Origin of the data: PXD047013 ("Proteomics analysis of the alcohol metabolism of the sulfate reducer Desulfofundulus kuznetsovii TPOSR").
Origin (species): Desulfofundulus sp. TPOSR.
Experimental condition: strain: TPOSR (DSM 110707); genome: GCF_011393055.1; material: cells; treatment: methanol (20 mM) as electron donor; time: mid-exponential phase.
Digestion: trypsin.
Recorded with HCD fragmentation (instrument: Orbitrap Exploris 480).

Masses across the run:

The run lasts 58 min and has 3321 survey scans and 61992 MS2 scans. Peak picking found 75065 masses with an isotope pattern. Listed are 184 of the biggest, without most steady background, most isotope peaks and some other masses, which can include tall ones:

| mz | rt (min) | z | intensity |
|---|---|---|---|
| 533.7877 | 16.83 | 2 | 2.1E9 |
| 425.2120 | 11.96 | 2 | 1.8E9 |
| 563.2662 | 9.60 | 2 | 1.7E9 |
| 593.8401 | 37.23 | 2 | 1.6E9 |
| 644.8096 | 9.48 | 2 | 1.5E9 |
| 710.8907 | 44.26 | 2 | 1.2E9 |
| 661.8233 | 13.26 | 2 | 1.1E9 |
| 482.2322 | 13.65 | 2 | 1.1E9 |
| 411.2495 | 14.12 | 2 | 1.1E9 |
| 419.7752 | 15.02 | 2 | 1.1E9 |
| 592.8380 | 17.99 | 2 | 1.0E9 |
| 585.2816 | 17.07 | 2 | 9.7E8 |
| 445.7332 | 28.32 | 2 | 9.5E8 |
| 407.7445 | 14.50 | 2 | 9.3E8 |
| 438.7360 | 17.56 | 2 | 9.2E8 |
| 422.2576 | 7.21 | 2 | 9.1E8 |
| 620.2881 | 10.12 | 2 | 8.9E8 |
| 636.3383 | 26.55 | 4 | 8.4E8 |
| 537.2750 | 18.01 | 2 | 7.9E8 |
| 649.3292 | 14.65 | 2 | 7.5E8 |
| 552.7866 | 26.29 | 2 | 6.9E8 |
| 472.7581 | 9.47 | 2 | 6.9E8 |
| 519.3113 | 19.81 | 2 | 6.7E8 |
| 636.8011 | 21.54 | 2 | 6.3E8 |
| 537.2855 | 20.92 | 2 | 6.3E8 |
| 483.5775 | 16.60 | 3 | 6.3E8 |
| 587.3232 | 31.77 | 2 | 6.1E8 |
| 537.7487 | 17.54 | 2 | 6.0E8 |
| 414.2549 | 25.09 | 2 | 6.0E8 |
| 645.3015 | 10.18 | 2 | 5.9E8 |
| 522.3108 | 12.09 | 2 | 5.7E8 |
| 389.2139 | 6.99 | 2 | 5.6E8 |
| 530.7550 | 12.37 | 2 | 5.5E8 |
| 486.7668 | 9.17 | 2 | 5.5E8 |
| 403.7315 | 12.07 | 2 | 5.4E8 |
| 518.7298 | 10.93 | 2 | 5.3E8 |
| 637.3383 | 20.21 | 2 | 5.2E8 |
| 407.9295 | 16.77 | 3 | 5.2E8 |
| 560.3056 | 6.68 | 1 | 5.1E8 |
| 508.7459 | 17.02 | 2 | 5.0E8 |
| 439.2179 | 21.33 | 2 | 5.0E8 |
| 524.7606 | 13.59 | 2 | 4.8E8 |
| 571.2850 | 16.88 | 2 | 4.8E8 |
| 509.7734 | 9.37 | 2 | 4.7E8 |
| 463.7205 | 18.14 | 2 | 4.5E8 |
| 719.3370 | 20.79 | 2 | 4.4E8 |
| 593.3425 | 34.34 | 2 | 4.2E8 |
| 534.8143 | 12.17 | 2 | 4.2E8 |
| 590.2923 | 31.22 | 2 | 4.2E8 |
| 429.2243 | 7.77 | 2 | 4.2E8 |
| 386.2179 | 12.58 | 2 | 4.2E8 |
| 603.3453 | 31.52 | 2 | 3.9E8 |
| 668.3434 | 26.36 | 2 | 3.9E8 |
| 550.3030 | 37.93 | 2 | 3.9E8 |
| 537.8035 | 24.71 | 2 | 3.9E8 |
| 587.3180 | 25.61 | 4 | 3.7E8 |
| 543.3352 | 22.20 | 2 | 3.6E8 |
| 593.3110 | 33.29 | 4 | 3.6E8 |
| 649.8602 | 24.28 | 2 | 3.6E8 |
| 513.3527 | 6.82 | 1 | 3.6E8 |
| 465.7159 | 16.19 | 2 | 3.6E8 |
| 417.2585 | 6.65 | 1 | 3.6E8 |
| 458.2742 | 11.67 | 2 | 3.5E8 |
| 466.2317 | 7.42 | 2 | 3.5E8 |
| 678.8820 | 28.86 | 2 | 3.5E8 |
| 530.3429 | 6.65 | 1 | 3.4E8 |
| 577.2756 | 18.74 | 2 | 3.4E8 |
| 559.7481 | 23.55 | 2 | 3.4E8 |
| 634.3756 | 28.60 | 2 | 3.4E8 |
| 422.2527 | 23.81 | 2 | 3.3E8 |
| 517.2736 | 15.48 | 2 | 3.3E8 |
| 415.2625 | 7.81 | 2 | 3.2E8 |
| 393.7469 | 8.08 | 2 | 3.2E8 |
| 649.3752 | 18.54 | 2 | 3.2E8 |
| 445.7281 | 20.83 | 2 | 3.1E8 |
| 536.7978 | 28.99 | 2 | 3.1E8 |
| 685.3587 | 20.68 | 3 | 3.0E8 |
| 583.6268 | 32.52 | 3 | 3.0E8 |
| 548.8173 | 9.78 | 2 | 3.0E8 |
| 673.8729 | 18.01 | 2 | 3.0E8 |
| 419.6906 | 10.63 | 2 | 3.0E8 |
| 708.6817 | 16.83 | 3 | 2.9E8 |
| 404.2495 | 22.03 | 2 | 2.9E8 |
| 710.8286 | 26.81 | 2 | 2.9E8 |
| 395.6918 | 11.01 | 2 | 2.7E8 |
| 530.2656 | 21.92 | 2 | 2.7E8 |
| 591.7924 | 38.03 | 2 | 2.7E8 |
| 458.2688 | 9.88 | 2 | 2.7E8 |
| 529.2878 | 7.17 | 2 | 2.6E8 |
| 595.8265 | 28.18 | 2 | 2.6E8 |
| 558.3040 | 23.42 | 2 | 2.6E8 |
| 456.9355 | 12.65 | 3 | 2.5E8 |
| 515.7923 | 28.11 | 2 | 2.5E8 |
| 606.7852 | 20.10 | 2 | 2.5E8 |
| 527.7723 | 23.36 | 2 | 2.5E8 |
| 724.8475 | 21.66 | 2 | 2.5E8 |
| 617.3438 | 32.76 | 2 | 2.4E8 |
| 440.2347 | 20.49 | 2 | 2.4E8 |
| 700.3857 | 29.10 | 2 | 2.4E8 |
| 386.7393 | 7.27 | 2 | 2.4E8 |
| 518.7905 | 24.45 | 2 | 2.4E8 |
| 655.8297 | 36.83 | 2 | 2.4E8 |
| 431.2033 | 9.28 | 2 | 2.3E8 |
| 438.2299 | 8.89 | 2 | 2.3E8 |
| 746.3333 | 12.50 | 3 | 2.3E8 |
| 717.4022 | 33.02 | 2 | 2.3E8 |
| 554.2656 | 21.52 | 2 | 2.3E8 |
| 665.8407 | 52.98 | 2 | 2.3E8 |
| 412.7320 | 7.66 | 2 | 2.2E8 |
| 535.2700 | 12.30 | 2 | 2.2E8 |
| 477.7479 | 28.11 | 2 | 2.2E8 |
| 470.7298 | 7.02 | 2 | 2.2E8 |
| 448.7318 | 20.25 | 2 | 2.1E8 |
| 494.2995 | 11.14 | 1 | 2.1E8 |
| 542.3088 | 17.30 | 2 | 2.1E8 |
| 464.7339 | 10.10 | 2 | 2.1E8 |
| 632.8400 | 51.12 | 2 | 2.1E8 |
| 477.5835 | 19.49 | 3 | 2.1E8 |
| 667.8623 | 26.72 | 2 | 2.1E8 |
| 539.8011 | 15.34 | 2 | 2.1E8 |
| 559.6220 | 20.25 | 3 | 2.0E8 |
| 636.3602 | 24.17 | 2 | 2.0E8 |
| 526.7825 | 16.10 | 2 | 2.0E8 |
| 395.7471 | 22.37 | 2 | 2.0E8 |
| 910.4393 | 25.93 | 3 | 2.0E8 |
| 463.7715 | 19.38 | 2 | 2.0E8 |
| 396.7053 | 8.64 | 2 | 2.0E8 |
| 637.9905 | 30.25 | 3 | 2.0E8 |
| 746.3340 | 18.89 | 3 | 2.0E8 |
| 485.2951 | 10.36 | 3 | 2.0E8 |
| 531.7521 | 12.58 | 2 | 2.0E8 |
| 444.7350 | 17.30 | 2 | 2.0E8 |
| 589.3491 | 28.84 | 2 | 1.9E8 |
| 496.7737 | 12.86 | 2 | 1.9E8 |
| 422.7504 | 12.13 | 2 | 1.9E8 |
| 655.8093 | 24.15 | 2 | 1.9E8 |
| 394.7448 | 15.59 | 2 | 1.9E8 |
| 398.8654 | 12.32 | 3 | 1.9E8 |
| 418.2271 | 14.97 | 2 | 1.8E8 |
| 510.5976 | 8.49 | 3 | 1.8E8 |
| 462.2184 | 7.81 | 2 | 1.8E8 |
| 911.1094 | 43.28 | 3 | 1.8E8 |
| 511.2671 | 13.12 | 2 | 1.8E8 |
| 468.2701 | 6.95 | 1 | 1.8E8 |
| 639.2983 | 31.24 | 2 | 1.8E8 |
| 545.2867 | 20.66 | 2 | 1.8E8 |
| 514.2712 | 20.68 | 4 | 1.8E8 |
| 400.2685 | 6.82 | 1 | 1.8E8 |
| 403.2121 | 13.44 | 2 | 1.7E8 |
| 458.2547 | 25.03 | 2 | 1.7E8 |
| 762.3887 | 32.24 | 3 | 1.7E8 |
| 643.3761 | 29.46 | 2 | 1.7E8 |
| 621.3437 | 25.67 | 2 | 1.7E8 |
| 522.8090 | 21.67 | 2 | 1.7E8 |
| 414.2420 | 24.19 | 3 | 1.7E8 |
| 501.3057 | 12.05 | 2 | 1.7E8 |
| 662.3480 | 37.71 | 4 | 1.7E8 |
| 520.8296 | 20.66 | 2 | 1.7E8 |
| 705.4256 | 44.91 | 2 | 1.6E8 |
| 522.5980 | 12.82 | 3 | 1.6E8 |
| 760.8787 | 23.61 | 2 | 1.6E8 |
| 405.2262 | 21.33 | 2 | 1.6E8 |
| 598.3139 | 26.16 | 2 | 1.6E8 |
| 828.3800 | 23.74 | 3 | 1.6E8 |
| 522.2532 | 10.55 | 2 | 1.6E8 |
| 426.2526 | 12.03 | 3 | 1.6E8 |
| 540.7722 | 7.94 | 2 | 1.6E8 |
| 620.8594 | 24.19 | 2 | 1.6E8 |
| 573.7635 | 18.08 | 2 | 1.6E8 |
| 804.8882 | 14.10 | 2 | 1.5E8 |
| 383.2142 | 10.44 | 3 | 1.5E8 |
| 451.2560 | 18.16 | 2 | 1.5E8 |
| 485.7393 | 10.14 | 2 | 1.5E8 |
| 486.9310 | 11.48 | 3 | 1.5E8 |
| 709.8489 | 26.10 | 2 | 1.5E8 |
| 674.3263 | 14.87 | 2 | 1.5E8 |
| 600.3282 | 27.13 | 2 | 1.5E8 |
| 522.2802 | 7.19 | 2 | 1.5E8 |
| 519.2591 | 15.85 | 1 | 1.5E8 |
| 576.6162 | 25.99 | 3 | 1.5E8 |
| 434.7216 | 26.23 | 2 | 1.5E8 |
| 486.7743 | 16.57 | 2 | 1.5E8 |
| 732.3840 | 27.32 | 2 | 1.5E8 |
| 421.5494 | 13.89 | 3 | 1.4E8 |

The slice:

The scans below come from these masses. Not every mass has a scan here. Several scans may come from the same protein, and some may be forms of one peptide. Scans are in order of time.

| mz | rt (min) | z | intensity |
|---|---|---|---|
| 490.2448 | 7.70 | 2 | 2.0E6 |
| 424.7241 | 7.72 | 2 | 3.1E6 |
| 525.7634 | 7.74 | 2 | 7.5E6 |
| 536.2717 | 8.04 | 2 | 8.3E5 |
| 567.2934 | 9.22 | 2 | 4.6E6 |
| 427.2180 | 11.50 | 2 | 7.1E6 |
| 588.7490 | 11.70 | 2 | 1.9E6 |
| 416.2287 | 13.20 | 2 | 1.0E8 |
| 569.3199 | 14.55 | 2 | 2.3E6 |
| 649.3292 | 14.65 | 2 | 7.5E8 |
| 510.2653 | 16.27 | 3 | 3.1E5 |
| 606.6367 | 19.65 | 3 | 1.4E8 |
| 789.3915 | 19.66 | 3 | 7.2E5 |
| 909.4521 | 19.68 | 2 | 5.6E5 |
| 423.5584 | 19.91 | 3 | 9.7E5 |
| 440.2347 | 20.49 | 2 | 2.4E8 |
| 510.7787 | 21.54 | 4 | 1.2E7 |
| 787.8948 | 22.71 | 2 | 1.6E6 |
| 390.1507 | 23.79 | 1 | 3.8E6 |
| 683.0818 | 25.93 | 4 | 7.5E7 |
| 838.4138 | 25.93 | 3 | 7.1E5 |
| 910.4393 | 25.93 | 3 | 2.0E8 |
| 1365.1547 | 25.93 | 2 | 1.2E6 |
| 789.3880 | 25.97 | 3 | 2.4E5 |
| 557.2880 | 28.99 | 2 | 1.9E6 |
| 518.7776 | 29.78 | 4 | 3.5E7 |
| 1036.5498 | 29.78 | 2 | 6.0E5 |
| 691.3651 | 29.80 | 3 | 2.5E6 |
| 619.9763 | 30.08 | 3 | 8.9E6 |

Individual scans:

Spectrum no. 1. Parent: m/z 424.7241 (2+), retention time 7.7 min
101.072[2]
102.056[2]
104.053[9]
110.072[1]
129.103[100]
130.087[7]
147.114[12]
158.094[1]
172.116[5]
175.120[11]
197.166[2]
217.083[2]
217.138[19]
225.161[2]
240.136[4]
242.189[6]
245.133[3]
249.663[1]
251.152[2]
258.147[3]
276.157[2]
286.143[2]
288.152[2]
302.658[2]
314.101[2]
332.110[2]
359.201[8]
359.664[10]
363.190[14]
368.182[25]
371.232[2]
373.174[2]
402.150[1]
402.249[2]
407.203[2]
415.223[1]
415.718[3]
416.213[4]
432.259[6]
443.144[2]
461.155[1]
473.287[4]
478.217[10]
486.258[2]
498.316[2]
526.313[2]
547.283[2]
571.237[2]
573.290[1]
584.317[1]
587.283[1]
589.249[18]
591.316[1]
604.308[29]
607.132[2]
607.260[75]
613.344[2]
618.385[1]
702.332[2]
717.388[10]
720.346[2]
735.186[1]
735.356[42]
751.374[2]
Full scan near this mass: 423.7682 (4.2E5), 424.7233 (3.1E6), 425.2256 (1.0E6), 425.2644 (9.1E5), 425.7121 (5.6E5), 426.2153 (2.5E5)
Rank 1: LKEDSEK, 0.99
Identified fragments: 129.103: y1-H2O+, 607.260: y5+, 735.356: y6+, 368.182: y6++, 589.249: y5-H2O+, 363.190: y3+, 147.114: y1+, 478.217: y4+, 130.087: y1-NH3+, 242.189: b2+, 416.213: precursor-NH3++, 415.718: precursor-H2O++, 258.147: y2-H2O+, 276.157: y2+, 225.161: b2-NH3+, 486.258: b4+, 702.332: b6+, 102.056: immonium E, 371.232: b3+, 217.083: int. SE, 314.101: int. EDS-H2O, 332.110: int. EDS, 373.174: int. KED, 461.155: int. EDSE, 573.290: b5+

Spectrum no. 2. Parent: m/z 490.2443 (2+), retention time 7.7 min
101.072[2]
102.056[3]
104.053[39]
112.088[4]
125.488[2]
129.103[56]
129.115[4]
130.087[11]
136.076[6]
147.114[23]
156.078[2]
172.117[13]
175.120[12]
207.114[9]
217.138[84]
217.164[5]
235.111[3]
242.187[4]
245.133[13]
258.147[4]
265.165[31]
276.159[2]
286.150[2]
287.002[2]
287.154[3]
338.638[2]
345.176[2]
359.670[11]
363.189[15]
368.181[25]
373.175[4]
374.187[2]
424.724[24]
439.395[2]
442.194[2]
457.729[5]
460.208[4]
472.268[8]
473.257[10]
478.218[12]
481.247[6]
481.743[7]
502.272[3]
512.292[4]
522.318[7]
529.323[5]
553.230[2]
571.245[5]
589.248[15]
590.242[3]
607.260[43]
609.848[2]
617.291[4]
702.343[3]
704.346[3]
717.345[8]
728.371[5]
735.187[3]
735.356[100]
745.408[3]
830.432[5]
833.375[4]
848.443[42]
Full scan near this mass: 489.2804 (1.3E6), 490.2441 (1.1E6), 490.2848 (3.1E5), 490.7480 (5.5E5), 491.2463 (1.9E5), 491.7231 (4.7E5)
Relative to scan 1, this peptide measures about 131.04 Da heavier. Shared peaks include scan 1's y1+, y2+, y3+, y4+, y5+, y6+ and y6++. Moved by the same mass: scan 1's b3+ to 502.272 (b4+ here), b6+ to 833.375 (b7+ here).
Rank 1: MLKEDSEK, 0.99
Identified fragments: 735.356: y6+, 217.138: a2+, 129.103: y1-H2O+, 607.260: y5+, 848.443: y7+, 104.053: immonium M, 368.181: y6++, 424.724: y7++, 147.114: y1+, 589.248: y5-H2O+, 363.189: y3+, 245.133: b2+, 478.218: y4+, 359.670: y6-NH3++, 130.087: y1-NH3+, 717.345: y6-H2O+, 830.432: y7-H2O+, 242.187: int. LK, 833.375: b7+, 373.175: int. KED, 258.147: y2-H2O+, 460.208: y4-H2O+, 102.056: immonium E, 502.272: b4+, 345.176: y3-H2O+, 276.159: y2+

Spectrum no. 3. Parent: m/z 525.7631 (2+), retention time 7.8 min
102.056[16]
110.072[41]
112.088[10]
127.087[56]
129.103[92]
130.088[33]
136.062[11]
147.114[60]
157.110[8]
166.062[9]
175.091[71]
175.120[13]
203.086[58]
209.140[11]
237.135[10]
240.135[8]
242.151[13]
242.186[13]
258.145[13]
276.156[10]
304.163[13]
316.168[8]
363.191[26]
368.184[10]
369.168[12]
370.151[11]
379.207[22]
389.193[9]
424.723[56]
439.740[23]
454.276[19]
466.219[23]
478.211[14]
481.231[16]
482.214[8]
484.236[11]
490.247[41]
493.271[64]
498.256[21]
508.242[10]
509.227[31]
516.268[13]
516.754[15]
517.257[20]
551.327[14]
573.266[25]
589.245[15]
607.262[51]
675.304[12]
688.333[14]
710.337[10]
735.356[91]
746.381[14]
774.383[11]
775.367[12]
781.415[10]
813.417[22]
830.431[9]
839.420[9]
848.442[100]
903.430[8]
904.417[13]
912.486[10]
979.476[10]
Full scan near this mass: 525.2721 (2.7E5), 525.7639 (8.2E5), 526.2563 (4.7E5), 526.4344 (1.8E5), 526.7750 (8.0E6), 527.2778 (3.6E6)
Against scan 2, this peptide measures about 71.04 Da heavier. Shared peaks include scan 2's y2+, y3+, y4+, y5+, y6+, y6++, y7+ and y7++. Shifted by that mass: scan 2's b2+ to 316.168 (b3+ here), b7+ to 904.417 (b8+ here).
Rank 1: AMLKEDSEK, 0.99
Identified fragments: 848.442: y7+, 129.103: y1-H2O+, 735.356: y6+, 175.091: a2+, 147.114: y1+, 203.086: b2+, 424.723: y7++, 607.262: y5+, 490.247: y8++, 130.088: y1-NH3+, 363.191: y3+, 517.257: precursor-NH3++, 481.231: y8-H2O++, 102.056: immonium E, 516.754: precursor-H2O++, 589.245: y5-H2O+, 688.333: b6+, 478.211: y4+, 242.186: int. LK, 258.145: y2-H2O+, 904.417: b8+, 775.367: b7+, 368.184: y6++, 979.476: y8+, 276.156: y2+, 830.431: y7-H2O+, 316.168: b3+

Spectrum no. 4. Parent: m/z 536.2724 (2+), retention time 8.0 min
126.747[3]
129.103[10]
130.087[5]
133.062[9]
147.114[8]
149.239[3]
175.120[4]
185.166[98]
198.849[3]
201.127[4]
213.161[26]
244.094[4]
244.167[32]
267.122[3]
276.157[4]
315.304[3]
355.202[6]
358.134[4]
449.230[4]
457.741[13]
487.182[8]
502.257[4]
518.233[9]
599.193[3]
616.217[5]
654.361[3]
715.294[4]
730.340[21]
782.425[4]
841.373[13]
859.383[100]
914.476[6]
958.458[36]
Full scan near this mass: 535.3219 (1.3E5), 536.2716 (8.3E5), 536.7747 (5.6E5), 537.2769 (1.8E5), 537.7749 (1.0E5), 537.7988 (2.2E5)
Rank 1: IVENNEEPK, 0.99
Identified fragments: 859.383: y7+, 185.166: a2+, 958.458: y8+, 244.167: y2+, 213.161: b2+, 730.340: y6+, 841.373: y7-H2O+, 129.103: y1-H2O+, 487.182: int. ENNE, 147.114: y1+, 355.202: y3-H2O+, 130.087: y1-NH3+, 244.094: int. EN, 502.257: y4+

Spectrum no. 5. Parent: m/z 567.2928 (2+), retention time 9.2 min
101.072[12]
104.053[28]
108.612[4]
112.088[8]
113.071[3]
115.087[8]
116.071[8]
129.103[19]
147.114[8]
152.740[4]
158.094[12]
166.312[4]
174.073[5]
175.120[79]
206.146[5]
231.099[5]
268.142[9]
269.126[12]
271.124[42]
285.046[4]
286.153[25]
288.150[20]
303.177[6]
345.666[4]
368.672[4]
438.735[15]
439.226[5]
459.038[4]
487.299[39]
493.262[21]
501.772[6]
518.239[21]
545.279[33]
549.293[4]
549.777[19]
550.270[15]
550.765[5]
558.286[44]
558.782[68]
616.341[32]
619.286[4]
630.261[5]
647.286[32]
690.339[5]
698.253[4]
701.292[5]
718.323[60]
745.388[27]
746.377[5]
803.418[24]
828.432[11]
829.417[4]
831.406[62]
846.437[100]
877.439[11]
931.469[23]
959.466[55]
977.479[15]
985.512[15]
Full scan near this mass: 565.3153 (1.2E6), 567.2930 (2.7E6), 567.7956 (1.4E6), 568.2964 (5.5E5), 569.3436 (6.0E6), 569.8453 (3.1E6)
Rank 1: MRTEEAIQR, 0.99
Identified fragments: 846.437: y7+, 175.120: y1+, 558.782: precursor-NH3++, 831.406: b7+, 718.323: b6+, 959.466: b8+, 558.286: precursor-H2O++, 271.124: b2-NH3+, 487.299: y4+, 647.286: b5+, 616.341: y5+, 104.053: immonium M, 745.388: y6+, 286.153: y2-NH3+, 931.469: a8+, 518.239: b4+, 493.262: y8-NH3++, 288.150: b2+, 985.512: y8-NH3+, 158.094: y1-NH3+, 101.072: immonium Q, 828.432: y7-H2O+, 112.088: immonium R-NH3, 501.772: y8++, 303.177: y2+, 231.099: int. TE, 701.292: b6-NH3+, 630.261: b5-NH3+, 619.286: a5+, 829.417: y7-NH3+

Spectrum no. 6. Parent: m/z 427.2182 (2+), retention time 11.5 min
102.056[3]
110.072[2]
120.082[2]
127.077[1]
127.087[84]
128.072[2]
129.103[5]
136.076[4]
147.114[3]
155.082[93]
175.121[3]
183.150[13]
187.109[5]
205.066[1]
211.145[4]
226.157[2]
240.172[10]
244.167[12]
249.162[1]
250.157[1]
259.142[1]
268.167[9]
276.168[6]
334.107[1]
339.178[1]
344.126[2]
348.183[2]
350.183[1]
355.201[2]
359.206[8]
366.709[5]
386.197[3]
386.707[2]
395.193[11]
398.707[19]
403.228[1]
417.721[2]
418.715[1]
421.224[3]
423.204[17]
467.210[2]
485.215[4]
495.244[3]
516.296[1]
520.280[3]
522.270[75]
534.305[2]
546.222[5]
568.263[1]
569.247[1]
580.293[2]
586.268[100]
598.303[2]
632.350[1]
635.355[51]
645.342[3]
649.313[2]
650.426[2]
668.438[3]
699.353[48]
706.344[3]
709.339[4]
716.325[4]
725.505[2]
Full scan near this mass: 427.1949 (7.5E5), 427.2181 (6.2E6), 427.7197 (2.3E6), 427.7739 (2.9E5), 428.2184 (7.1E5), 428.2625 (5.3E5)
Rank 1: GPIYM(+15.99)RT, 0.99
Identified fragments: 586.268: y4+, 155.082: b2+, 127.087: a2+, 522.270: y4-CH4SO+, 635.355: y5-CH4SO+, 699.353: y5+, 398.707: y6++, 423.204: y3+, 183.150: int. PI-CO, 240.172: a3+, 268.167: b3+, 359.206: y3-CH4SO+, 276.168: y2+, 366.709: y6-CH4SO++, 136.076: immonium Y, 211.145: int. PI, 102.056: y1-H2O+, 467.210: int. YM(+15.99)R, 580.293: int. IYM(+15.99)R, 259.142: y2-NH3+, 250.157: b3-H2O+, 569.247: y4-NH3+, 568.263: y4-H2O+, 350.183: y5++

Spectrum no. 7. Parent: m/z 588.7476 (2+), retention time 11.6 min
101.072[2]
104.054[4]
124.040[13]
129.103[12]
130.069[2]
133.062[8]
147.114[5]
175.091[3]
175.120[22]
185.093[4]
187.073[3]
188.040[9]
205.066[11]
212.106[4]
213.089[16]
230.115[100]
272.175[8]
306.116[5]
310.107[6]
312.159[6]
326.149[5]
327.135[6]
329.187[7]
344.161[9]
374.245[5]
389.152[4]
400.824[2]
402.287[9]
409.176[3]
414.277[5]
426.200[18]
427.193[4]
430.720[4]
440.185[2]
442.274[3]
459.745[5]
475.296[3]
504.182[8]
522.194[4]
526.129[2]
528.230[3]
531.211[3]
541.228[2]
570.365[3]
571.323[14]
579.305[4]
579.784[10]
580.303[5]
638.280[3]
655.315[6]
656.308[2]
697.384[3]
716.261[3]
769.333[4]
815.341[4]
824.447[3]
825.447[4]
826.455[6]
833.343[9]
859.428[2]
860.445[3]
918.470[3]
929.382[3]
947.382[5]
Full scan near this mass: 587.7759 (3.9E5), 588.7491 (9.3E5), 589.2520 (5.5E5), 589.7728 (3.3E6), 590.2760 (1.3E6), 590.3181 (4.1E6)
Rank 1: GM(+15.99)TTDPDVNPN, 0.99
Identified fragments: 230.115: y2+, 426.200: y4-NH3+, 213.089: y2-NH3+, 205.066: b2+, 344.161: y3+, 833.343: b8+, 133.062: y1+, 504.182: b5-H2O+, 655.315: y6+, 312.159: int. PDV, 327.135: y3-NH3+, 306.116: b3+, 326.149: y3-H2O+, 947.382: b9+, 389.152: b4-H2O+, 104.054: immonium M, 212.106: y2-H2O+, 815.341: b8-H2O+, 522.194: b5+, 929.382: b9-H2O+, 638.280: y6-NH3+, 716.261: b7-H2O+, 541.228: y5-NH3+

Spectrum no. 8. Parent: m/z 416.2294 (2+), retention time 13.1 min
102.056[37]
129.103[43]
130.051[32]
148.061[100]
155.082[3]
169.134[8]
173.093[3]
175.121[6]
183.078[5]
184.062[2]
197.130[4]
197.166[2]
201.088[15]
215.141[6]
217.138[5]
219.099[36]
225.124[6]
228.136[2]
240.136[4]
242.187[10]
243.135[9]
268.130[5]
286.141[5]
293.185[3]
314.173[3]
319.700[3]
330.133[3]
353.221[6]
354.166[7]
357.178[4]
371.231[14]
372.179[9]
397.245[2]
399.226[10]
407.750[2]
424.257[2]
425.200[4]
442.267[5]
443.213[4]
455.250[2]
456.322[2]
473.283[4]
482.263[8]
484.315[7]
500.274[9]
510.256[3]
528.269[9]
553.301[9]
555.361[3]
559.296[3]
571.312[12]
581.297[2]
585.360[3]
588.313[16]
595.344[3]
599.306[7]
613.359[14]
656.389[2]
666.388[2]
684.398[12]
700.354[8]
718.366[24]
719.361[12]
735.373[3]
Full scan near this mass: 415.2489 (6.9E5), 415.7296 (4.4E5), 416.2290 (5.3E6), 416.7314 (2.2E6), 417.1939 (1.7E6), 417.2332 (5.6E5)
Rank 1: LKELEAE, 0.99
Identified fragments: 148.061: y1+, 102.056: immonium E, 219.099: y2+, 130.051: y1-H2O+, 718.366: y6+, 201.088: y2-H2O+, 613.359: b5+, 371.231: b3+, 684.398: b6+, 242.187: b2+, 500.274: int. KELE, 243.135: int. EL, 372.179: int. ELE, 700.354: y6-H2O+, 354.166: int. ELE-H2O, 484.315: b4+, 225.124: int. EL-H2O, 215.141: int. EL-CO, 353.221: b3-H2O+, 443.213: y4-H2O+, 595.344: b5-H2O+, 330.133: y3-H2O+, 585.360: a5+, 314.173: int. LEA, 666.388: b6-H2O+, 456.322: a4+

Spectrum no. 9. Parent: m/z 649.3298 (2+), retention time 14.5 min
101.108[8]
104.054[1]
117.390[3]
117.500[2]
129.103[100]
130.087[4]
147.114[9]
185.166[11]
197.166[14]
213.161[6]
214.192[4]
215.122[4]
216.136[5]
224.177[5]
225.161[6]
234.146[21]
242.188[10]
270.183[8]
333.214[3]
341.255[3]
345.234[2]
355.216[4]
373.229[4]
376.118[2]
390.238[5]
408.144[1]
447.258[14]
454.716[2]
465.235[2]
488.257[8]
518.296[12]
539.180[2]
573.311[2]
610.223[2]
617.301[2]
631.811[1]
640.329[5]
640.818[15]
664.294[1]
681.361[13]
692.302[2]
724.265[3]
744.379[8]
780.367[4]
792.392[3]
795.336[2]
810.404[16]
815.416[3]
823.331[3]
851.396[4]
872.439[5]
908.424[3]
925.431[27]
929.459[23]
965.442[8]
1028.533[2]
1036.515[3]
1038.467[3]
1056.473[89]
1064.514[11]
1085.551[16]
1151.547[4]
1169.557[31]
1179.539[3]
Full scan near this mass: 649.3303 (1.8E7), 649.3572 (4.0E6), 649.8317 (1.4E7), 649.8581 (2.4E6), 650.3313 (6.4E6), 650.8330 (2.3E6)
Rank 1: KIMDEYAGGVSK, 0.99
Identified fragments: 129.103: y1-H2O+, 1056.473: y10+, 1169.557: y11+, 925.431: y9+, 234.146: y2+, 810.404: y8+, 640.818: precursor-NH3++, 447.258: y5+, 681.361: y7+, 518.296: y6+, 1064.514: b10+, 242.188: b2+, 147.114: y1+, 965.442: b9+, 101.108: a1+, 488.257: b4+, 225.161: b2-NH3+, 640.329: precursor-H2O++, 216.136: y2-H2O+, 224.177: b2-H2O+, 390.238: y4+, 1151.547: b11+, 851.396: b7+, 214.192: a2+, 373.229: b3+, 780.367: b6+, 355.216: b3-H2O+, 130.087: y1-NH3+, 1036.515: a10+, 1038.467: y10-H2O+, 333.214: y3+, 908.424: b8+, 792.392: y8-H2O+, 617.301: b5+, 454.716: b8++, 345.234: a3+, 376.118: int. MDE, 539.180: int. MDEY, 104.054: immonium M, 408.144: int. DEY

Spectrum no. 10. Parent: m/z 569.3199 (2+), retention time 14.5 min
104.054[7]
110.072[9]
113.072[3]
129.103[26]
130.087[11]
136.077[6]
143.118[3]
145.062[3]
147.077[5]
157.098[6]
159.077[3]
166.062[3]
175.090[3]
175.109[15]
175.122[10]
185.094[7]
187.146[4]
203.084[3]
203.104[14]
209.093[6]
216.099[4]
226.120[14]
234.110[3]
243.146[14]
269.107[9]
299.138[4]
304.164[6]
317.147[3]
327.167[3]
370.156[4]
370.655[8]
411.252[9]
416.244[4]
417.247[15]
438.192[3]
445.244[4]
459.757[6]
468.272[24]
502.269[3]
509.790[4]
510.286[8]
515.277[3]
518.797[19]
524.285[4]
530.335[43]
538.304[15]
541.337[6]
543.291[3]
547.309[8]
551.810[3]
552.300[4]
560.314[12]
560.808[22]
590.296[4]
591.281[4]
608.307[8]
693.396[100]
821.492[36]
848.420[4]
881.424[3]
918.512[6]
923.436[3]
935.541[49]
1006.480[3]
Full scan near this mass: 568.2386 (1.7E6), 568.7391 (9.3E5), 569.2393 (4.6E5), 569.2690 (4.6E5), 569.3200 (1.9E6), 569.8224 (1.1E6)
Rank 1: TTNKYLLER, 0.99
Identified fragments: 693.396: y5+, 935.541: y7+, 530.335: y4+, 821.492: y6+, 468.272: y7++, 560.808: precursor-NH3++, 518.797: y8++, 175.109: a2+, 417.247: y3+, 243.146: int. NK, 203.104: b2+, 560.314: precursor-H2O++, 175.122: y1+, 411.252: y6++, 510.286: y8-NH3++, 608.307: b5+, 185.094: b2-H2O+, 304.164: y2+, 918.512: y7-NH3+, 136.077: immonium Y, 459.757: y7-NH3++, 299.138: b3-H2O+, 591.281: b5-NH3+, 509.790: y8-H2O++, 445.244: b4+, 590.296: b5-H2O+, 216.099: int. TN, 317.147: b3+

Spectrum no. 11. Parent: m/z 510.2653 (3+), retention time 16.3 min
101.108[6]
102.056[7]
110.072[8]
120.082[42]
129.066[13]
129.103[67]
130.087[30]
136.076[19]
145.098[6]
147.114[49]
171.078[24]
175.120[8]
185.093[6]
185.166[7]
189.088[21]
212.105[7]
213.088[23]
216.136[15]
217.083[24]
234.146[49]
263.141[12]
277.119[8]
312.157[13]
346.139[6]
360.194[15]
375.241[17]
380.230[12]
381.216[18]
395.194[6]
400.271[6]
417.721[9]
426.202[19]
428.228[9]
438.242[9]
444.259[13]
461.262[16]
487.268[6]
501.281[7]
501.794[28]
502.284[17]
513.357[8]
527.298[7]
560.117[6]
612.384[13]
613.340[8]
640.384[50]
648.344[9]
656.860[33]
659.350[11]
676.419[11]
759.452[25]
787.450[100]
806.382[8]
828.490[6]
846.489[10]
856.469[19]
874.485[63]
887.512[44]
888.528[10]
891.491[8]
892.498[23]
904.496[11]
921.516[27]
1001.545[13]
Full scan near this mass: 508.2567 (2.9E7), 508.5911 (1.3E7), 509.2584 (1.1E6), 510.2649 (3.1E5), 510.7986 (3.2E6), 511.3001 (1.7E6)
Rank 1: TDPDVNPNYIRPK, 0.99
Identified fragments: 129.103: y1-H2O+, 147.114: y1+, 887.512: y7+, 656.860: y11++, 130.087: y1-NH3+, 217.083: b2+, 189.088: a2+, 136.076: immonium Y, 426.202: int. PDVN, 444.259: y7++, 1001.545: y8+, 312.157: int. PDV, 676.419: y5+, 648.344: y11-NH3++, 438.242: y11+++, 513.357: y4+, 501.281: y8++, 400.271: y3+, 101.108: immonium K

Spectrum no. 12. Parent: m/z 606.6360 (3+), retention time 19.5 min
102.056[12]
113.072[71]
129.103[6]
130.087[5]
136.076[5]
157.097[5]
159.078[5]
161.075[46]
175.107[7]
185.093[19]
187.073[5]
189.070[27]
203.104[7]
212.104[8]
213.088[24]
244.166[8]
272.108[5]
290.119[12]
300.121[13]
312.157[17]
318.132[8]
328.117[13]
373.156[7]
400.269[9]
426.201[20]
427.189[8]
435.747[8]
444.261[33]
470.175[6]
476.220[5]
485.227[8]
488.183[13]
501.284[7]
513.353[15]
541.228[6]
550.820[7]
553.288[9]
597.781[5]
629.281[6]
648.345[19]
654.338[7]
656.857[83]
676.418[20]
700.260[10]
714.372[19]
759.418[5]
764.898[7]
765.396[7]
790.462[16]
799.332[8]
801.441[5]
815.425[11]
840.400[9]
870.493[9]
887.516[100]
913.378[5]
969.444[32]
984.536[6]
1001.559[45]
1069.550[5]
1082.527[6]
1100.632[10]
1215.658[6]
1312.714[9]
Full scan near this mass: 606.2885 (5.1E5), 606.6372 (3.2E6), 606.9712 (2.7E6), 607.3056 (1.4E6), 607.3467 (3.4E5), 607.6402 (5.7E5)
Relative to scan 11, this peptide measures about 289.11 Da heavier. Shared peaks include scan 11's y3+, y4+, y5+, y7+, y7++, y8+, y8++ and y11++.
Rank 1: GMTTDPDVNPNYIRPK, 0.99
Identified fragments: 887.516: y7+, 656.857: y11++, 161.075: a2+, 1001.559: y8+, 444.261: y7++, 189.070: b2+, 213.088: int. DP, 676.418: y5+, 426.201: int. PDVN, 185.093: int. DP-CO, 714.372: y12++, 648.345: y11-NH3++, 312.157: int. PDV, 790.462: y6+, 513.353: y4+, 328.117: int. DPD, 300.121: int. TTD-H2O, 488.183: b5-H2O+, 290.119: b3+, 815.425: y14++, 700.260: b7-H2O+, 1100.632: y9+, 870.493: y7-NH3+, 400.269: y3+, 1312.714: y11+, 212.104: int. NP, 318.132: int. TTD, 799.332: b8-H2O+, 244.166: y2+, 435.747: y7-NH3++, 765.396: y13++ M+1, 203.104: int. TT, 373.156: b4-H2O+, 501.284: y8++, 764.898: y13++, 550.820: y9++, 1215.658: y10+, 984.536: y8-NH3+, 129.103: y1-H2O+, 130.087: y1-NH3+, 136.076: immonium Y, 272.108: b3-H2O+, 913.378: b9-H2O+

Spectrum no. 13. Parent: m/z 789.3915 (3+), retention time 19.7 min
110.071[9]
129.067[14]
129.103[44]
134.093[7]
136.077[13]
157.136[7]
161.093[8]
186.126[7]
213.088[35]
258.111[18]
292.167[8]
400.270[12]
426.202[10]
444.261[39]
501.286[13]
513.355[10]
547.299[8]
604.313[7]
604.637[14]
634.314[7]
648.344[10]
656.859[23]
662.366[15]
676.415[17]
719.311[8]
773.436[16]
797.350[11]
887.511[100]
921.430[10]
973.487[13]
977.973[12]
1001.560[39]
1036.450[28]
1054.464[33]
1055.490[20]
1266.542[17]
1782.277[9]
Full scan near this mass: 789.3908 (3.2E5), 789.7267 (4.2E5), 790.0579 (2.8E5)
Compared with scan 12, this peptide measures about 548.27 Da heavier. Shared peaks include that scan's y3+, y4+, y5+, y7+, y7++, y8+, y8++ and y11++.
Rank 1: EQYKGMTTDPDVNPNYIRPK, 0.90
Identified fragments: 887.511: y7+, 129.103: y1-H2O+, 444.261: y7++, 1001.560: y8+, 213.088: int. DP, 1054.464: b9+, 1036.450: b9-H2O+, 656.859: y11++, 258.111: b2+, 1266.542: b11+, 676.415: y5+, 773.436: y6-NH3+, 136.077: immonium Y, 501.286: y8++, 400.270: y3+, 513.355: y4+, 648.344: y11-NH3++, 426.202: int. PDVN, 921.430: b8-H2O+, 547.299: int. NYIR, 292.167: int. YK, 186.126: int. KG

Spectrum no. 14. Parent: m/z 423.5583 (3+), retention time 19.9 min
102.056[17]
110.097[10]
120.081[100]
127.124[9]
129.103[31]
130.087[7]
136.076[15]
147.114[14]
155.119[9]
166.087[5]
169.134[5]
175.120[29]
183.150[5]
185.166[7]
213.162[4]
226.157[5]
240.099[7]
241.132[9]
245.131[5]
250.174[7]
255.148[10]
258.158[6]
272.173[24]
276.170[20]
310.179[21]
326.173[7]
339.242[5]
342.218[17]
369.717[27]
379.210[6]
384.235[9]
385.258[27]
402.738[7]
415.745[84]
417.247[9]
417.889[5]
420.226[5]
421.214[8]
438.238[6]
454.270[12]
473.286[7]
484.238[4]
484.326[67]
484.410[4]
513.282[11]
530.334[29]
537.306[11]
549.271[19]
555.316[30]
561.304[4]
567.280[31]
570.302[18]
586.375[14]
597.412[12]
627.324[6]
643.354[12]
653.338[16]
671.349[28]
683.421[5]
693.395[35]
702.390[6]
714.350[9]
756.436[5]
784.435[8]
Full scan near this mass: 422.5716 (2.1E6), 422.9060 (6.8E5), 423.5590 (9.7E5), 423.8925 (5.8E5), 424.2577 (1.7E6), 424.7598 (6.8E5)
Rank 1: KPLDTFEQYK, 0.99
Identified fragments: 120.081: immonium F, 567.280: y4+, 129.103: y1-H2O+, 555.316: b5+, 310.179: y2+, 549.271: y4-H2O+, 102.056: immonium E, 136.076: immonium Y, 147.114: y1+, 454.270: b4+, 537.306: b5-H2O+, 714.350: y5+, 421.214: y3-NH3+, 326.173: int. PLD, 130.087: y1-NH3+, 702.390: b6+, 438.238: y3+, 339.242: b3+, 226.157: b2+, 420.226: y3-H2O+, 417.889: precursor-NH3+++

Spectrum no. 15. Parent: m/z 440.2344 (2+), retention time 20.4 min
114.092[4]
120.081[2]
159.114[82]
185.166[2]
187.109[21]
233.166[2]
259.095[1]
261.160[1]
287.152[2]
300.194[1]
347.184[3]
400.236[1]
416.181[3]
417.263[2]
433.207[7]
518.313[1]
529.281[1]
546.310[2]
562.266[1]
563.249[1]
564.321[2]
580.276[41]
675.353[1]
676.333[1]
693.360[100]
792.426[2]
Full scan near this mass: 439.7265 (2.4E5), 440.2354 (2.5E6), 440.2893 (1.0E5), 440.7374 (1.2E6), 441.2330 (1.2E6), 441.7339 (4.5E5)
Rank 1: SVLFREE, 0.98
Identified fragments: 693.360: y5+, 159.114: a2+, 580.276: y4+, 187.109: b2+, 433.207: y3+, 347.184: y5++, 416.181: y3-NH3+, 417.263: int. LFR, 233.166: int. LF-CO, 546.310: int. LFRE, 120.081: immonium F, 792.426: y6+, 676.333: y5-NH3+, 675.353: y5-H2O+, 261.160: int. LF, 259.095: y2-H2O+, 563.249: y4-NH3+, 300.194: b3+, 562.266: y4-H2O+

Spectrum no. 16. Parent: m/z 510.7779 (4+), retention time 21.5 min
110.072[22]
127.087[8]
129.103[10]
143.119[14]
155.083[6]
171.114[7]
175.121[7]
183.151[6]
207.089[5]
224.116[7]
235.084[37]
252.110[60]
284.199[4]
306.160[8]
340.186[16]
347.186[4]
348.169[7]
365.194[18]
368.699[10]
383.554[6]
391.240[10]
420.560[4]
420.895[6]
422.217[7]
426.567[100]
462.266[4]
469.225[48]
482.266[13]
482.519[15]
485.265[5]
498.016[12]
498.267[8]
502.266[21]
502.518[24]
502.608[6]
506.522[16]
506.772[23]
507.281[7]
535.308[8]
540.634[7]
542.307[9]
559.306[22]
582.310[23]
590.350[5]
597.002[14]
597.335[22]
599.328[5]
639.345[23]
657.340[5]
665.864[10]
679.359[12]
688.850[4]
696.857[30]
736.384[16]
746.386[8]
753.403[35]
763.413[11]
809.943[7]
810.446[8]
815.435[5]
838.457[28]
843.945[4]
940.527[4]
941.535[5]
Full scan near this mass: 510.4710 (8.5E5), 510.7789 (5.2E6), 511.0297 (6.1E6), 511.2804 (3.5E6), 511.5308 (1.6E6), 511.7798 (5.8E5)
Rank 1: NHLGLIDERAGKGPIYMR, 0.99
Identified fragments: 426.567: y11+++, 252.110: b2+, 469.225: y3+, 235.084: b2-NH3+, 753.403: y13++, 696.857: y12++, 838.457: y15++, 582.310: y4+, 506.772: precursor-NH3++++ M+1, 639.345: y11++, 559.306: y15+++, 597.335: y16+++ M+1, 110.072: immonium H, 365.194: b3+, 506.522: precursor-NH3++++, 736.384: y6+, 340.186: y5++, 482.519: y17++++ M+1, 597.002: y16+++, 143.119: int. LG-CO, 482.266: y17++++, 679.359: y5+, 763.413: b7+, 368.699: y6++, 535.308: b5+, 810.446: y14++ M+1, 746.386: b7-NH3+, 306.160: y2+, 127.087: int. GP-CO, 175.121: y1+, 422.217: b4+, 348.169: b3-NH3+, 224.116: a2+, 171.114: int. LG, 809.943: y14++, 502.608: y13+++, 155.083: int. GP, 383.554: y10+++, 347.186: b3-H2O+, 284.199: int. LGL

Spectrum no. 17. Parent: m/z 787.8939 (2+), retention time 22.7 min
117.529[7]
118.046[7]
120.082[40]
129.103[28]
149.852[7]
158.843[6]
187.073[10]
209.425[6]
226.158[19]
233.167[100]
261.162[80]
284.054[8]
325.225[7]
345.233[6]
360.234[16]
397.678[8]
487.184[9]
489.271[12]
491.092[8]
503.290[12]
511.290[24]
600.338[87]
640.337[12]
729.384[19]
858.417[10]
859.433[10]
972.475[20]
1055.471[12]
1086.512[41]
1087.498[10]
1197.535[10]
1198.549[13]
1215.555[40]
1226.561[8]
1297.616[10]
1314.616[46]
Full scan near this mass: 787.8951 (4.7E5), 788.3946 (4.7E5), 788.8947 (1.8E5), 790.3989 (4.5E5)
Rank 1: FIVENNEEPKVDAA, 0.99
Identified fragments: 233.167: a2+, 600.338: y6+, 261.162: b2+, 1314.616: y12+, 1086.512: y10+, 120.082: immonium F, 1215.555: y11+, 511.290: int. PKVDA, 972.475: y9+, 729.384: y7+, 226.158: int. PK, 360.234: b3+, 1198.549: y11-NH3+, 503.290: y5+, 1055.471: b9-NH3+, 489.271: b4+, 1197.535: y11-H2O+, 858.417: y8+, 187.073: int. DA, 1297.616: y12-NH3+, 487.184: int. ENNE, 325.225: int. PKV

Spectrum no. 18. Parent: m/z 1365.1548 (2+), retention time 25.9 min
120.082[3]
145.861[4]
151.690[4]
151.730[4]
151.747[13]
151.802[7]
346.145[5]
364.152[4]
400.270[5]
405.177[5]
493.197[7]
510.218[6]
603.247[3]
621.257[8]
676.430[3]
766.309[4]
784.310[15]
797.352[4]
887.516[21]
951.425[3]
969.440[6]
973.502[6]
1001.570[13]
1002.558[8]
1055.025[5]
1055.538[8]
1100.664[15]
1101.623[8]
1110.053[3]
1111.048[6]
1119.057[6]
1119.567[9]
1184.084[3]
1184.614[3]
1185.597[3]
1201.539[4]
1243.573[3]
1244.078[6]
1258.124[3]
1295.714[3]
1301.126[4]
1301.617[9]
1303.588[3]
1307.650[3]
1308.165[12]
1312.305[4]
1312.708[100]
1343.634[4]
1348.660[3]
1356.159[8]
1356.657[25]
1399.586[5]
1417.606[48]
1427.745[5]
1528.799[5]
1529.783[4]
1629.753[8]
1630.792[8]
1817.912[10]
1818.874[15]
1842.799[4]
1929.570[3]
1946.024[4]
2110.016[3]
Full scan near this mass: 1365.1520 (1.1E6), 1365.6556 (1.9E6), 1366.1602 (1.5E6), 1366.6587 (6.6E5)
Relative to scan 13, the neutral mass is about 363.14 Da heavier. Recurring here: that scan's y3+, y5+, y7+ and y8+. Shifted by that mass: that scan's b2+ to 621.257 (b5+ here), b9+ to 1417.606 (b12+ here).
Rank 1: DTFEQYKGMTTDPDVNPNYIRPK, 0.99
Identified fragments: 1312.708: y11+, 1417.606: b12+, 1356.657: precursor-NH3++, 887.516: y7+, 784.310: b6+, 1001.570: y8+, 1817.912: y16+, 1119.567: y19++ M+1, 621.257: b5+, 1356.159: precursor-H2O++, 493.197: b4+, 969.440: b8+, 973.502: y17++, 1244.078: b21++ M+1, 1119.057: y19++, 1528.799: y13+, 1427.745: y12+, 1399.586: b12-H2O+, 400.270: y3+, 346.145: b3-H2O+, 1055.025: y18++, 405.177: int. FEQ, 1201.539: b10+, 364.152: b3+, 1946.024: y17+, 766.309: b6-H2O+, 1842.799: b16+, 1243.573: b21++, 1110.053: y19-H2O++, 676.430: y5+, 951.425: b8-H2O+, 120.082: immonium F, 603.247: b5-H2O+, 1307.650: y22++

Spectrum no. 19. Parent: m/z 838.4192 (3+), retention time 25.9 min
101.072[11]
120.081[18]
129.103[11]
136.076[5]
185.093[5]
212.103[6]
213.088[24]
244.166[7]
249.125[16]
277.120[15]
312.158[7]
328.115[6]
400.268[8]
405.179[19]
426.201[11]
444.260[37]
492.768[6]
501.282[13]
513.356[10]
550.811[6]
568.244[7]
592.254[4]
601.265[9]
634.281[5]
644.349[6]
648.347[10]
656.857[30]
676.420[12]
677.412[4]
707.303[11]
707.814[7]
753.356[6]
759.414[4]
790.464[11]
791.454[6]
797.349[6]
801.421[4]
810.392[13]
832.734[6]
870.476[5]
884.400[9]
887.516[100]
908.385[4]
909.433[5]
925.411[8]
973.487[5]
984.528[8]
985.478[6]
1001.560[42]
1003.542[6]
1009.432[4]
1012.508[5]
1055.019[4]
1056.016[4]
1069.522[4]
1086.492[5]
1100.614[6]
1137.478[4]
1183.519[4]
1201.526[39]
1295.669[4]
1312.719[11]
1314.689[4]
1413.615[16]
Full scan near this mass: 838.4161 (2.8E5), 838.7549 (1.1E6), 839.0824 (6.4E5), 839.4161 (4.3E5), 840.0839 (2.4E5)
Against scan 13, this peptide measures about 147.08 Da heavier. The peaks in common include that scan's y3+, y4+, y5+, y7+, y7++, y8+, y8++ and y11++. Shifted by that mass: scan 13's b9+ to 1201.526 (b10+ here), b11+ to 1413.615 (b12+ here).
Rank 1: FEQYKGMTTDPDVNPNYIRPK, 0.90
Identified fragments: 887.516: y7+, 1001.560: y8+, 1201.526: b10+, 444.260: y7++, 656.857: y11++, 213.088: int. DP, 405.179: b3+, 120.081: immonium F, 249.125: a2+, 1413.615: b12+, 277.120: b2+, 501.282: y8++, 676.420: y5+, 129.103: y1-H2O+, 426.201: int. PDVN, 101.072: immonium Q, 790.464: y6+, 1312.719: y11+, 707.303: b12++, 648.347: y11-NH3++, 513.356: y4+, 601.265: b10++, 884.400: b7+, 400.268: y3+, 984.528: y8-NH3+, 244.166: y2+, 568.244: b4+, 312.158: int. PDV, 328.115: int. DPD, 1100.614: y9+, 212.103: int. NP, 753.356: b6+, 832.734: precursor-NH3+++, 492.768: y8-NH3++, 550.811: y9++, 644.349: int. PNYIR, 870.476: y7-NH3+, 909.433: y16++, 973.487: y17++, 1086.492: b9+, 136.076: immonium Y, 185.093: int. DP-CO, 1295.669: y11-NH3+, 1055.019: y18++, 592.254: b10-H2O++, 1183.519: b10-H2O+

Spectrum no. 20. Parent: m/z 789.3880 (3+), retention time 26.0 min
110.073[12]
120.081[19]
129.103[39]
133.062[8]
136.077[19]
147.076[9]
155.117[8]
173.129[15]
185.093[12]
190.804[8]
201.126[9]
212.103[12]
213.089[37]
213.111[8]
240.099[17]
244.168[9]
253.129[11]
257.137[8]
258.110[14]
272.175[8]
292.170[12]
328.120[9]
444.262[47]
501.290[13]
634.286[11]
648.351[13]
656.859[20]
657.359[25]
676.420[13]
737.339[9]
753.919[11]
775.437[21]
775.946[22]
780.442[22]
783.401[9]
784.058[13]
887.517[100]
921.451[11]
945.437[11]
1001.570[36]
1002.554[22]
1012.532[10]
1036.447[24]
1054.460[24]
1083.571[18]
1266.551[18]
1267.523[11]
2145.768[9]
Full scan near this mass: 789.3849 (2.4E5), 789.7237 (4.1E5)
The same precursor as scan 13, but 6 min later. Shared peaks include scan 13's b9+, b11+, y5+, y7+, y7++, y8+, y8++ and y11++.
Rank 1: EQYKGMTTDPDVNPNYIRPK, 0.90
Identified fragments: 887.517: y7+, 444.262: y7++, 129.103: y1-H2O+, 213.089: int. DP, 1001.570: y8+, 657.359: y11++ M+1, 1054.460: b9+, 1036.447: b9-H2O+, 656.859: y11++, 136.077: immonium Y, 1266.551: b11+, 240.099: b2-H2O+, 258.110: b2+, 501.290: y8++, 648.351: y11-NH3++, 676.420: y5+, 212.103: int. NP, 292.170: int. YK, 185.093: int. DP-CO, 737.339: b6+, 244.168: y2+

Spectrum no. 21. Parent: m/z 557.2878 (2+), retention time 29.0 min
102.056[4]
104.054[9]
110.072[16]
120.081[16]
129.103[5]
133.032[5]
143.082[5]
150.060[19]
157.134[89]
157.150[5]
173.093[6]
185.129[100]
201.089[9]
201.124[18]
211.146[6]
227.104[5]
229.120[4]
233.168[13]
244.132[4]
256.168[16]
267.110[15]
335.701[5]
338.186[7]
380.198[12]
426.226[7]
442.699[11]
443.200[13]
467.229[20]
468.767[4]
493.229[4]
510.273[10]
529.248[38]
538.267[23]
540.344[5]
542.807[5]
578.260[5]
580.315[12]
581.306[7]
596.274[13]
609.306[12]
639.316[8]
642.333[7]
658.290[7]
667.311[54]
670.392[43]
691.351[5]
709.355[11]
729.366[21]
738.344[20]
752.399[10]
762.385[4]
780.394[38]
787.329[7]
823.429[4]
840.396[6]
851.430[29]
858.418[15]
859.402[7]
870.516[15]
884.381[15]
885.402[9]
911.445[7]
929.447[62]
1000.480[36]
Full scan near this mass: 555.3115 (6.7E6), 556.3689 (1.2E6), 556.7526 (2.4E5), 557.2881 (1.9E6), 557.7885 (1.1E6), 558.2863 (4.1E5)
Rank 1: LAAESLHELM, 0.99
Identified fragments: 185.129: b2+, 157.134: a2+, 929.447: y8+, 529.248: y4+, 1000.480: y9+, 851.430: b8+, 729.366: y6+, 467.229: int. ESLH, 150.060: y1+, 201.124: int. SL, 110.072: immonium H, 256.168: b3+, 267.110: int. HE, 858.418: y7+, 380.198: int. LHE, 104.054: immonium M, 201.089: int. AE, 338.186: int. SLH, 911.445: y8-H2O+, 642.333: y5+, 426.226: b8++, 173.093: int. AE-CO, 840.396: y7-H2O+, 143.082: int. AA, 102.056: immonium E

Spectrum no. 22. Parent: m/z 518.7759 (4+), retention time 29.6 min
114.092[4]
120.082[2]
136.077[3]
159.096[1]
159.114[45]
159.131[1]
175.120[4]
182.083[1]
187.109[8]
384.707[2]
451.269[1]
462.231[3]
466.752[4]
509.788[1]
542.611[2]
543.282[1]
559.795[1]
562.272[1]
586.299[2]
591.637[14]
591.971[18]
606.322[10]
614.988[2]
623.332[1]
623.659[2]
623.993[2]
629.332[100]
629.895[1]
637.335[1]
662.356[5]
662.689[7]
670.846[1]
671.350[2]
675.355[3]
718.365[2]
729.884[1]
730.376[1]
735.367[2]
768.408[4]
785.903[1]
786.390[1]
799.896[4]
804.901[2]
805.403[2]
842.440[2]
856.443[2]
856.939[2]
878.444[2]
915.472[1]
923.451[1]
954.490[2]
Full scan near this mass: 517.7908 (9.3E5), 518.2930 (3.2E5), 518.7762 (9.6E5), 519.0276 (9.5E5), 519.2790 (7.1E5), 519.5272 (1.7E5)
Rank 1: SVLFREETRWPGYYIR, 0.99
Identified fragments: 629.332: y14+++, 159.114: a2+, 591.971: y13+++ M+1, 591.637: y13+++, 606.322: y9++, 187.109: b2+, 662.689: y15+++ M+1, 662.356: y15+++, 768.408: y6+, 175.120: y1+, 136.077: immonium Y, 735.367: y11++, 384.707: y6++, 805.403: y12-NH3++ M+1, 878.444: y13-NH3++, 120.082: immonium F, 542.611: y12+++, 954.490: y7+, 671.350: y5+, 804.901: y12-NH3++, 729.884: b12++, 670.846: y10++, 451.269: y3+

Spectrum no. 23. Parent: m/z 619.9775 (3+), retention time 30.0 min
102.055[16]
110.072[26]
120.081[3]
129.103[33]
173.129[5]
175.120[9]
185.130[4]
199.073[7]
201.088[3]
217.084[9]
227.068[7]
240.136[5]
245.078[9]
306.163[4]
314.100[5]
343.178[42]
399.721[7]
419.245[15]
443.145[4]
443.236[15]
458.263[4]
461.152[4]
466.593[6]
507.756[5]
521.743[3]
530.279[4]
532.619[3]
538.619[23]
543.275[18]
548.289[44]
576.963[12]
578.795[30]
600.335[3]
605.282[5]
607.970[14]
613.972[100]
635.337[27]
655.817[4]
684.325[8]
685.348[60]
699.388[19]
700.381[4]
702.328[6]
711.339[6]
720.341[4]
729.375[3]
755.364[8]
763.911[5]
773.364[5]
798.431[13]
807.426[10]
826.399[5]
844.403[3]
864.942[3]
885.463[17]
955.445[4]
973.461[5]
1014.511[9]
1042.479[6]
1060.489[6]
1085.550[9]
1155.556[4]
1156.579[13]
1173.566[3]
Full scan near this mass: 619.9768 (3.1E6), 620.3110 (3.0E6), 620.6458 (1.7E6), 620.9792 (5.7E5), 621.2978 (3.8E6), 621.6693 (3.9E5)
Rank 1: EDSEKLAAESLHELMR, 0.99
Identified fragments: 613.972: precursor-H2O+++, 685.348: y5+, 548.289: y4+, 343.178: y5++, 578.795: y10++, 635.337: y11++, 110.072: immonium H, 538.619: y14+++, 699.388: y12++, 543.275: y9++, 885.463: y7+, 102.055: a1+, 443.236: y7++, 419.245: y3+, 1156.579: y10+, 798.431: y6+, 576.963: y15+++, 807.426: y14++, 245.078: b2+, 1014.511: y8+, 175.120: y1+, 217.084: a2+, 1085.550: y9+, 684.325: b6-H2O+, 755.364: b7-H2O+, 399.721: y6++, 227.068: b2-H2O+, 1060.489: b10+, 1042.479: b10-H2O+, 702.328: b6+, 711.339: b13-H2O++, 973.461: b9+, 314.100: b3-H2O+, 763.911: y13++, 773.364: b7+, 507.756: y8++, 826.399: b8-H2O+, 1155.556: b11-H2O+, 443.145: b4-H2O+, 306.163: y2+, 458.263: int. SEKL, 461.152: b4+, 955.445: b9-H2O+, 720.341: b13++, 655.817: b12++, 530.279: y4-H2O+, 185.130: int. LA, 844.403: b8+, 1173.566: b11+, 521.743: b10-H2O++, 201.088: int. AE, 864.942: y15++

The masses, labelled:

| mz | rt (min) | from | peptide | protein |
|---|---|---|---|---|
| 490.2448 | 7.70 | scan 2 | MLKEDSEK | Adenylylsulfate reductase subunit A (A0A1M6L506) |
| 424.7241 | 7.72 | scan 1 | LKEDSEK | Adenylylsulfate reductase subunit A (A0A1M6L506) |
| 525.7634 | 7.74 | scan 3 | AMLKEDSEK | Adenylylsulfate reductase subunit A (A0A1M6L506) |
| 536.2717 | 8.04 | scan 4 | IVENNEEPK | Adenylylsulfate reductase subunit A (A0A1M6L506) |
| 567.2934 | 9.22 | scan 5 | MRTEEAIQR | Adenylylsulfate reductase subunit A (A0A1M6L506) |
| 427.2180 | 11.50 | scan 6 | GPIYM(+15.99)RT | Adenylylsulfate reductase subunit A (A0A1M6L506) |
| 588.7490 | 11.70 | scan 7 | GM(+15.99)TTDPDVNPN | Adenylylsulfate reductase subunit A (A0A1M6L506) |
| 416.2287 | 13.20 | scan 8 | LKELEAE | Adenylylsulfate reductase subunit A (A0A1M6L506) |
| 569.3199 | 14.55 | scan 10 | TTNKYLLER | Adenylylsulfate reductase subunit A (A0A1M6L506) |
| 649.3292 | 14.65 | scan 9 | KIMDEYAGGVSK | Adenylylsulfate reductase subunit A (A0A1M6L506) |
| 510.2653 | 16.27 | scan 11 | TDPDVNPNYIRPK | Adenylylsulfate reductase subunit A (A0A1M6L506) |
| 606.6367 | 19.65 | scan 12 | GMTTDPDVNPNYIRPK | Adenylylsulfate reductase subunit A (A0A1M6L506) |
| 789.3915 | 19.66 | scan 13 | EQYKGMTTDPDVNPNYIRPK | Adenylylsulfate reductase subunit A (A0A1M6L506) |
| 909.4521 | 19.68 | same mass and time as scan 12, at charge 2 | GMTTDPDVNPNYIRPK | Adenylylsulfate reductase subunit A (A0A1M6L506) |
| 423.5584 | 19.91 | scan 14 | KPLDTFEQYK | Adenylylsulfate reductase subunit A (A0A1M6L506) |
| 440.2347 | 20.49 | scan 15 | SVLFREE | Adenylylsulfate reductase subunit A (A0A1M6L506) |
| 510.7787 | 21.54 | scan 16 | NHLGLIDERAGKGPIYMR | Adenylylsulfate reductase subunit A (A0A1M6L506) |
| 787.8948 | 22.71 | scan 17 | FIVENNEEPKVDAA | Adenylylsulfate reductase subunit A (A0A1M6L506) |
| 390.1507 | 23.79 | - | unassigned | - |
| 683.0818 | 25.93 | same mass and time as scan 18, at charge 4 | DTFEQYKGMTTDPDVNPNYIRPK | Adenylylsulfate reductase subunit A (A0A1M6L506) |
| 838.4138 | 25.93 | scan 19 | FEQYKGMTTDPDVNPNYIRPK | Adenylylsulfate reductase subunit A (A0A1M6L506) |
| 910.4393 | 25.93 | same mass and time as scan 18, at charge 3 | DTFEQYKGMTTDPDVNPNYIRPK | Adenylylsulfate reductase subunit A (A0A1M6L506) |
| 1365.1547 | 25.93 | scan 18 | DTFEQYKGMTTDPDVNPNYIRPK | Adenylylsulfate reductase subunit A (A0A1M6L506) |
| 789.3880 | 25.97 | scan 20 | EQYKGMTTDPDVNPNYIRPK | Adenylylsulfate reductase subunit A (A0A1M6L506) |
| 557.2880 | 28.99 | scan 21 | LAAESLHELM | Adenylylsulfate reductase subunit A (A0A1M6L506) |
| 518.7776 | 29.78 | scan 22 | SVLFREETRWPGYYIR | Adenylylsulfate reductase subunit A (A0A1M6L506) |
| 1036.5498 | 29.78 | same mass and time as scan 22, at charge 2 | SVLFREETRWPGYYIR | Adenylylsulfate reductase subunit A (A0A1M6L506) |
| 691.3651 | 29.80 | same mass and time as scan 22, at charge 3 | SVLFREETRWPGYYIR | Adenylylsulfate reductase subunit A (A0A1M6L506) |
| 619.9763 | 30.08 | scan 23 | EDSEKLAAESLHELMR | Adenylylsulfate reductase subunit A (A0A1M6L506) |

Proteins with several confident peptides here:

- Scans 1, 2, 3, 4, 5, 6, 7, 8, 9, 10, 11, 12, 13, 14, 15, 16, 17, 18, 19, 20, 21, 22 and 23: 22 peptides of Adenylylsulfate reductase subunit A (SAMN02745219_03058, A0A1M6L506, Desulfofundulus thermosubterraneus). These scans cover residues 303-327, 342-348, 453-466, 477-502, 510-521, 524-532, 538-557 and 574-589 of its 627 residues.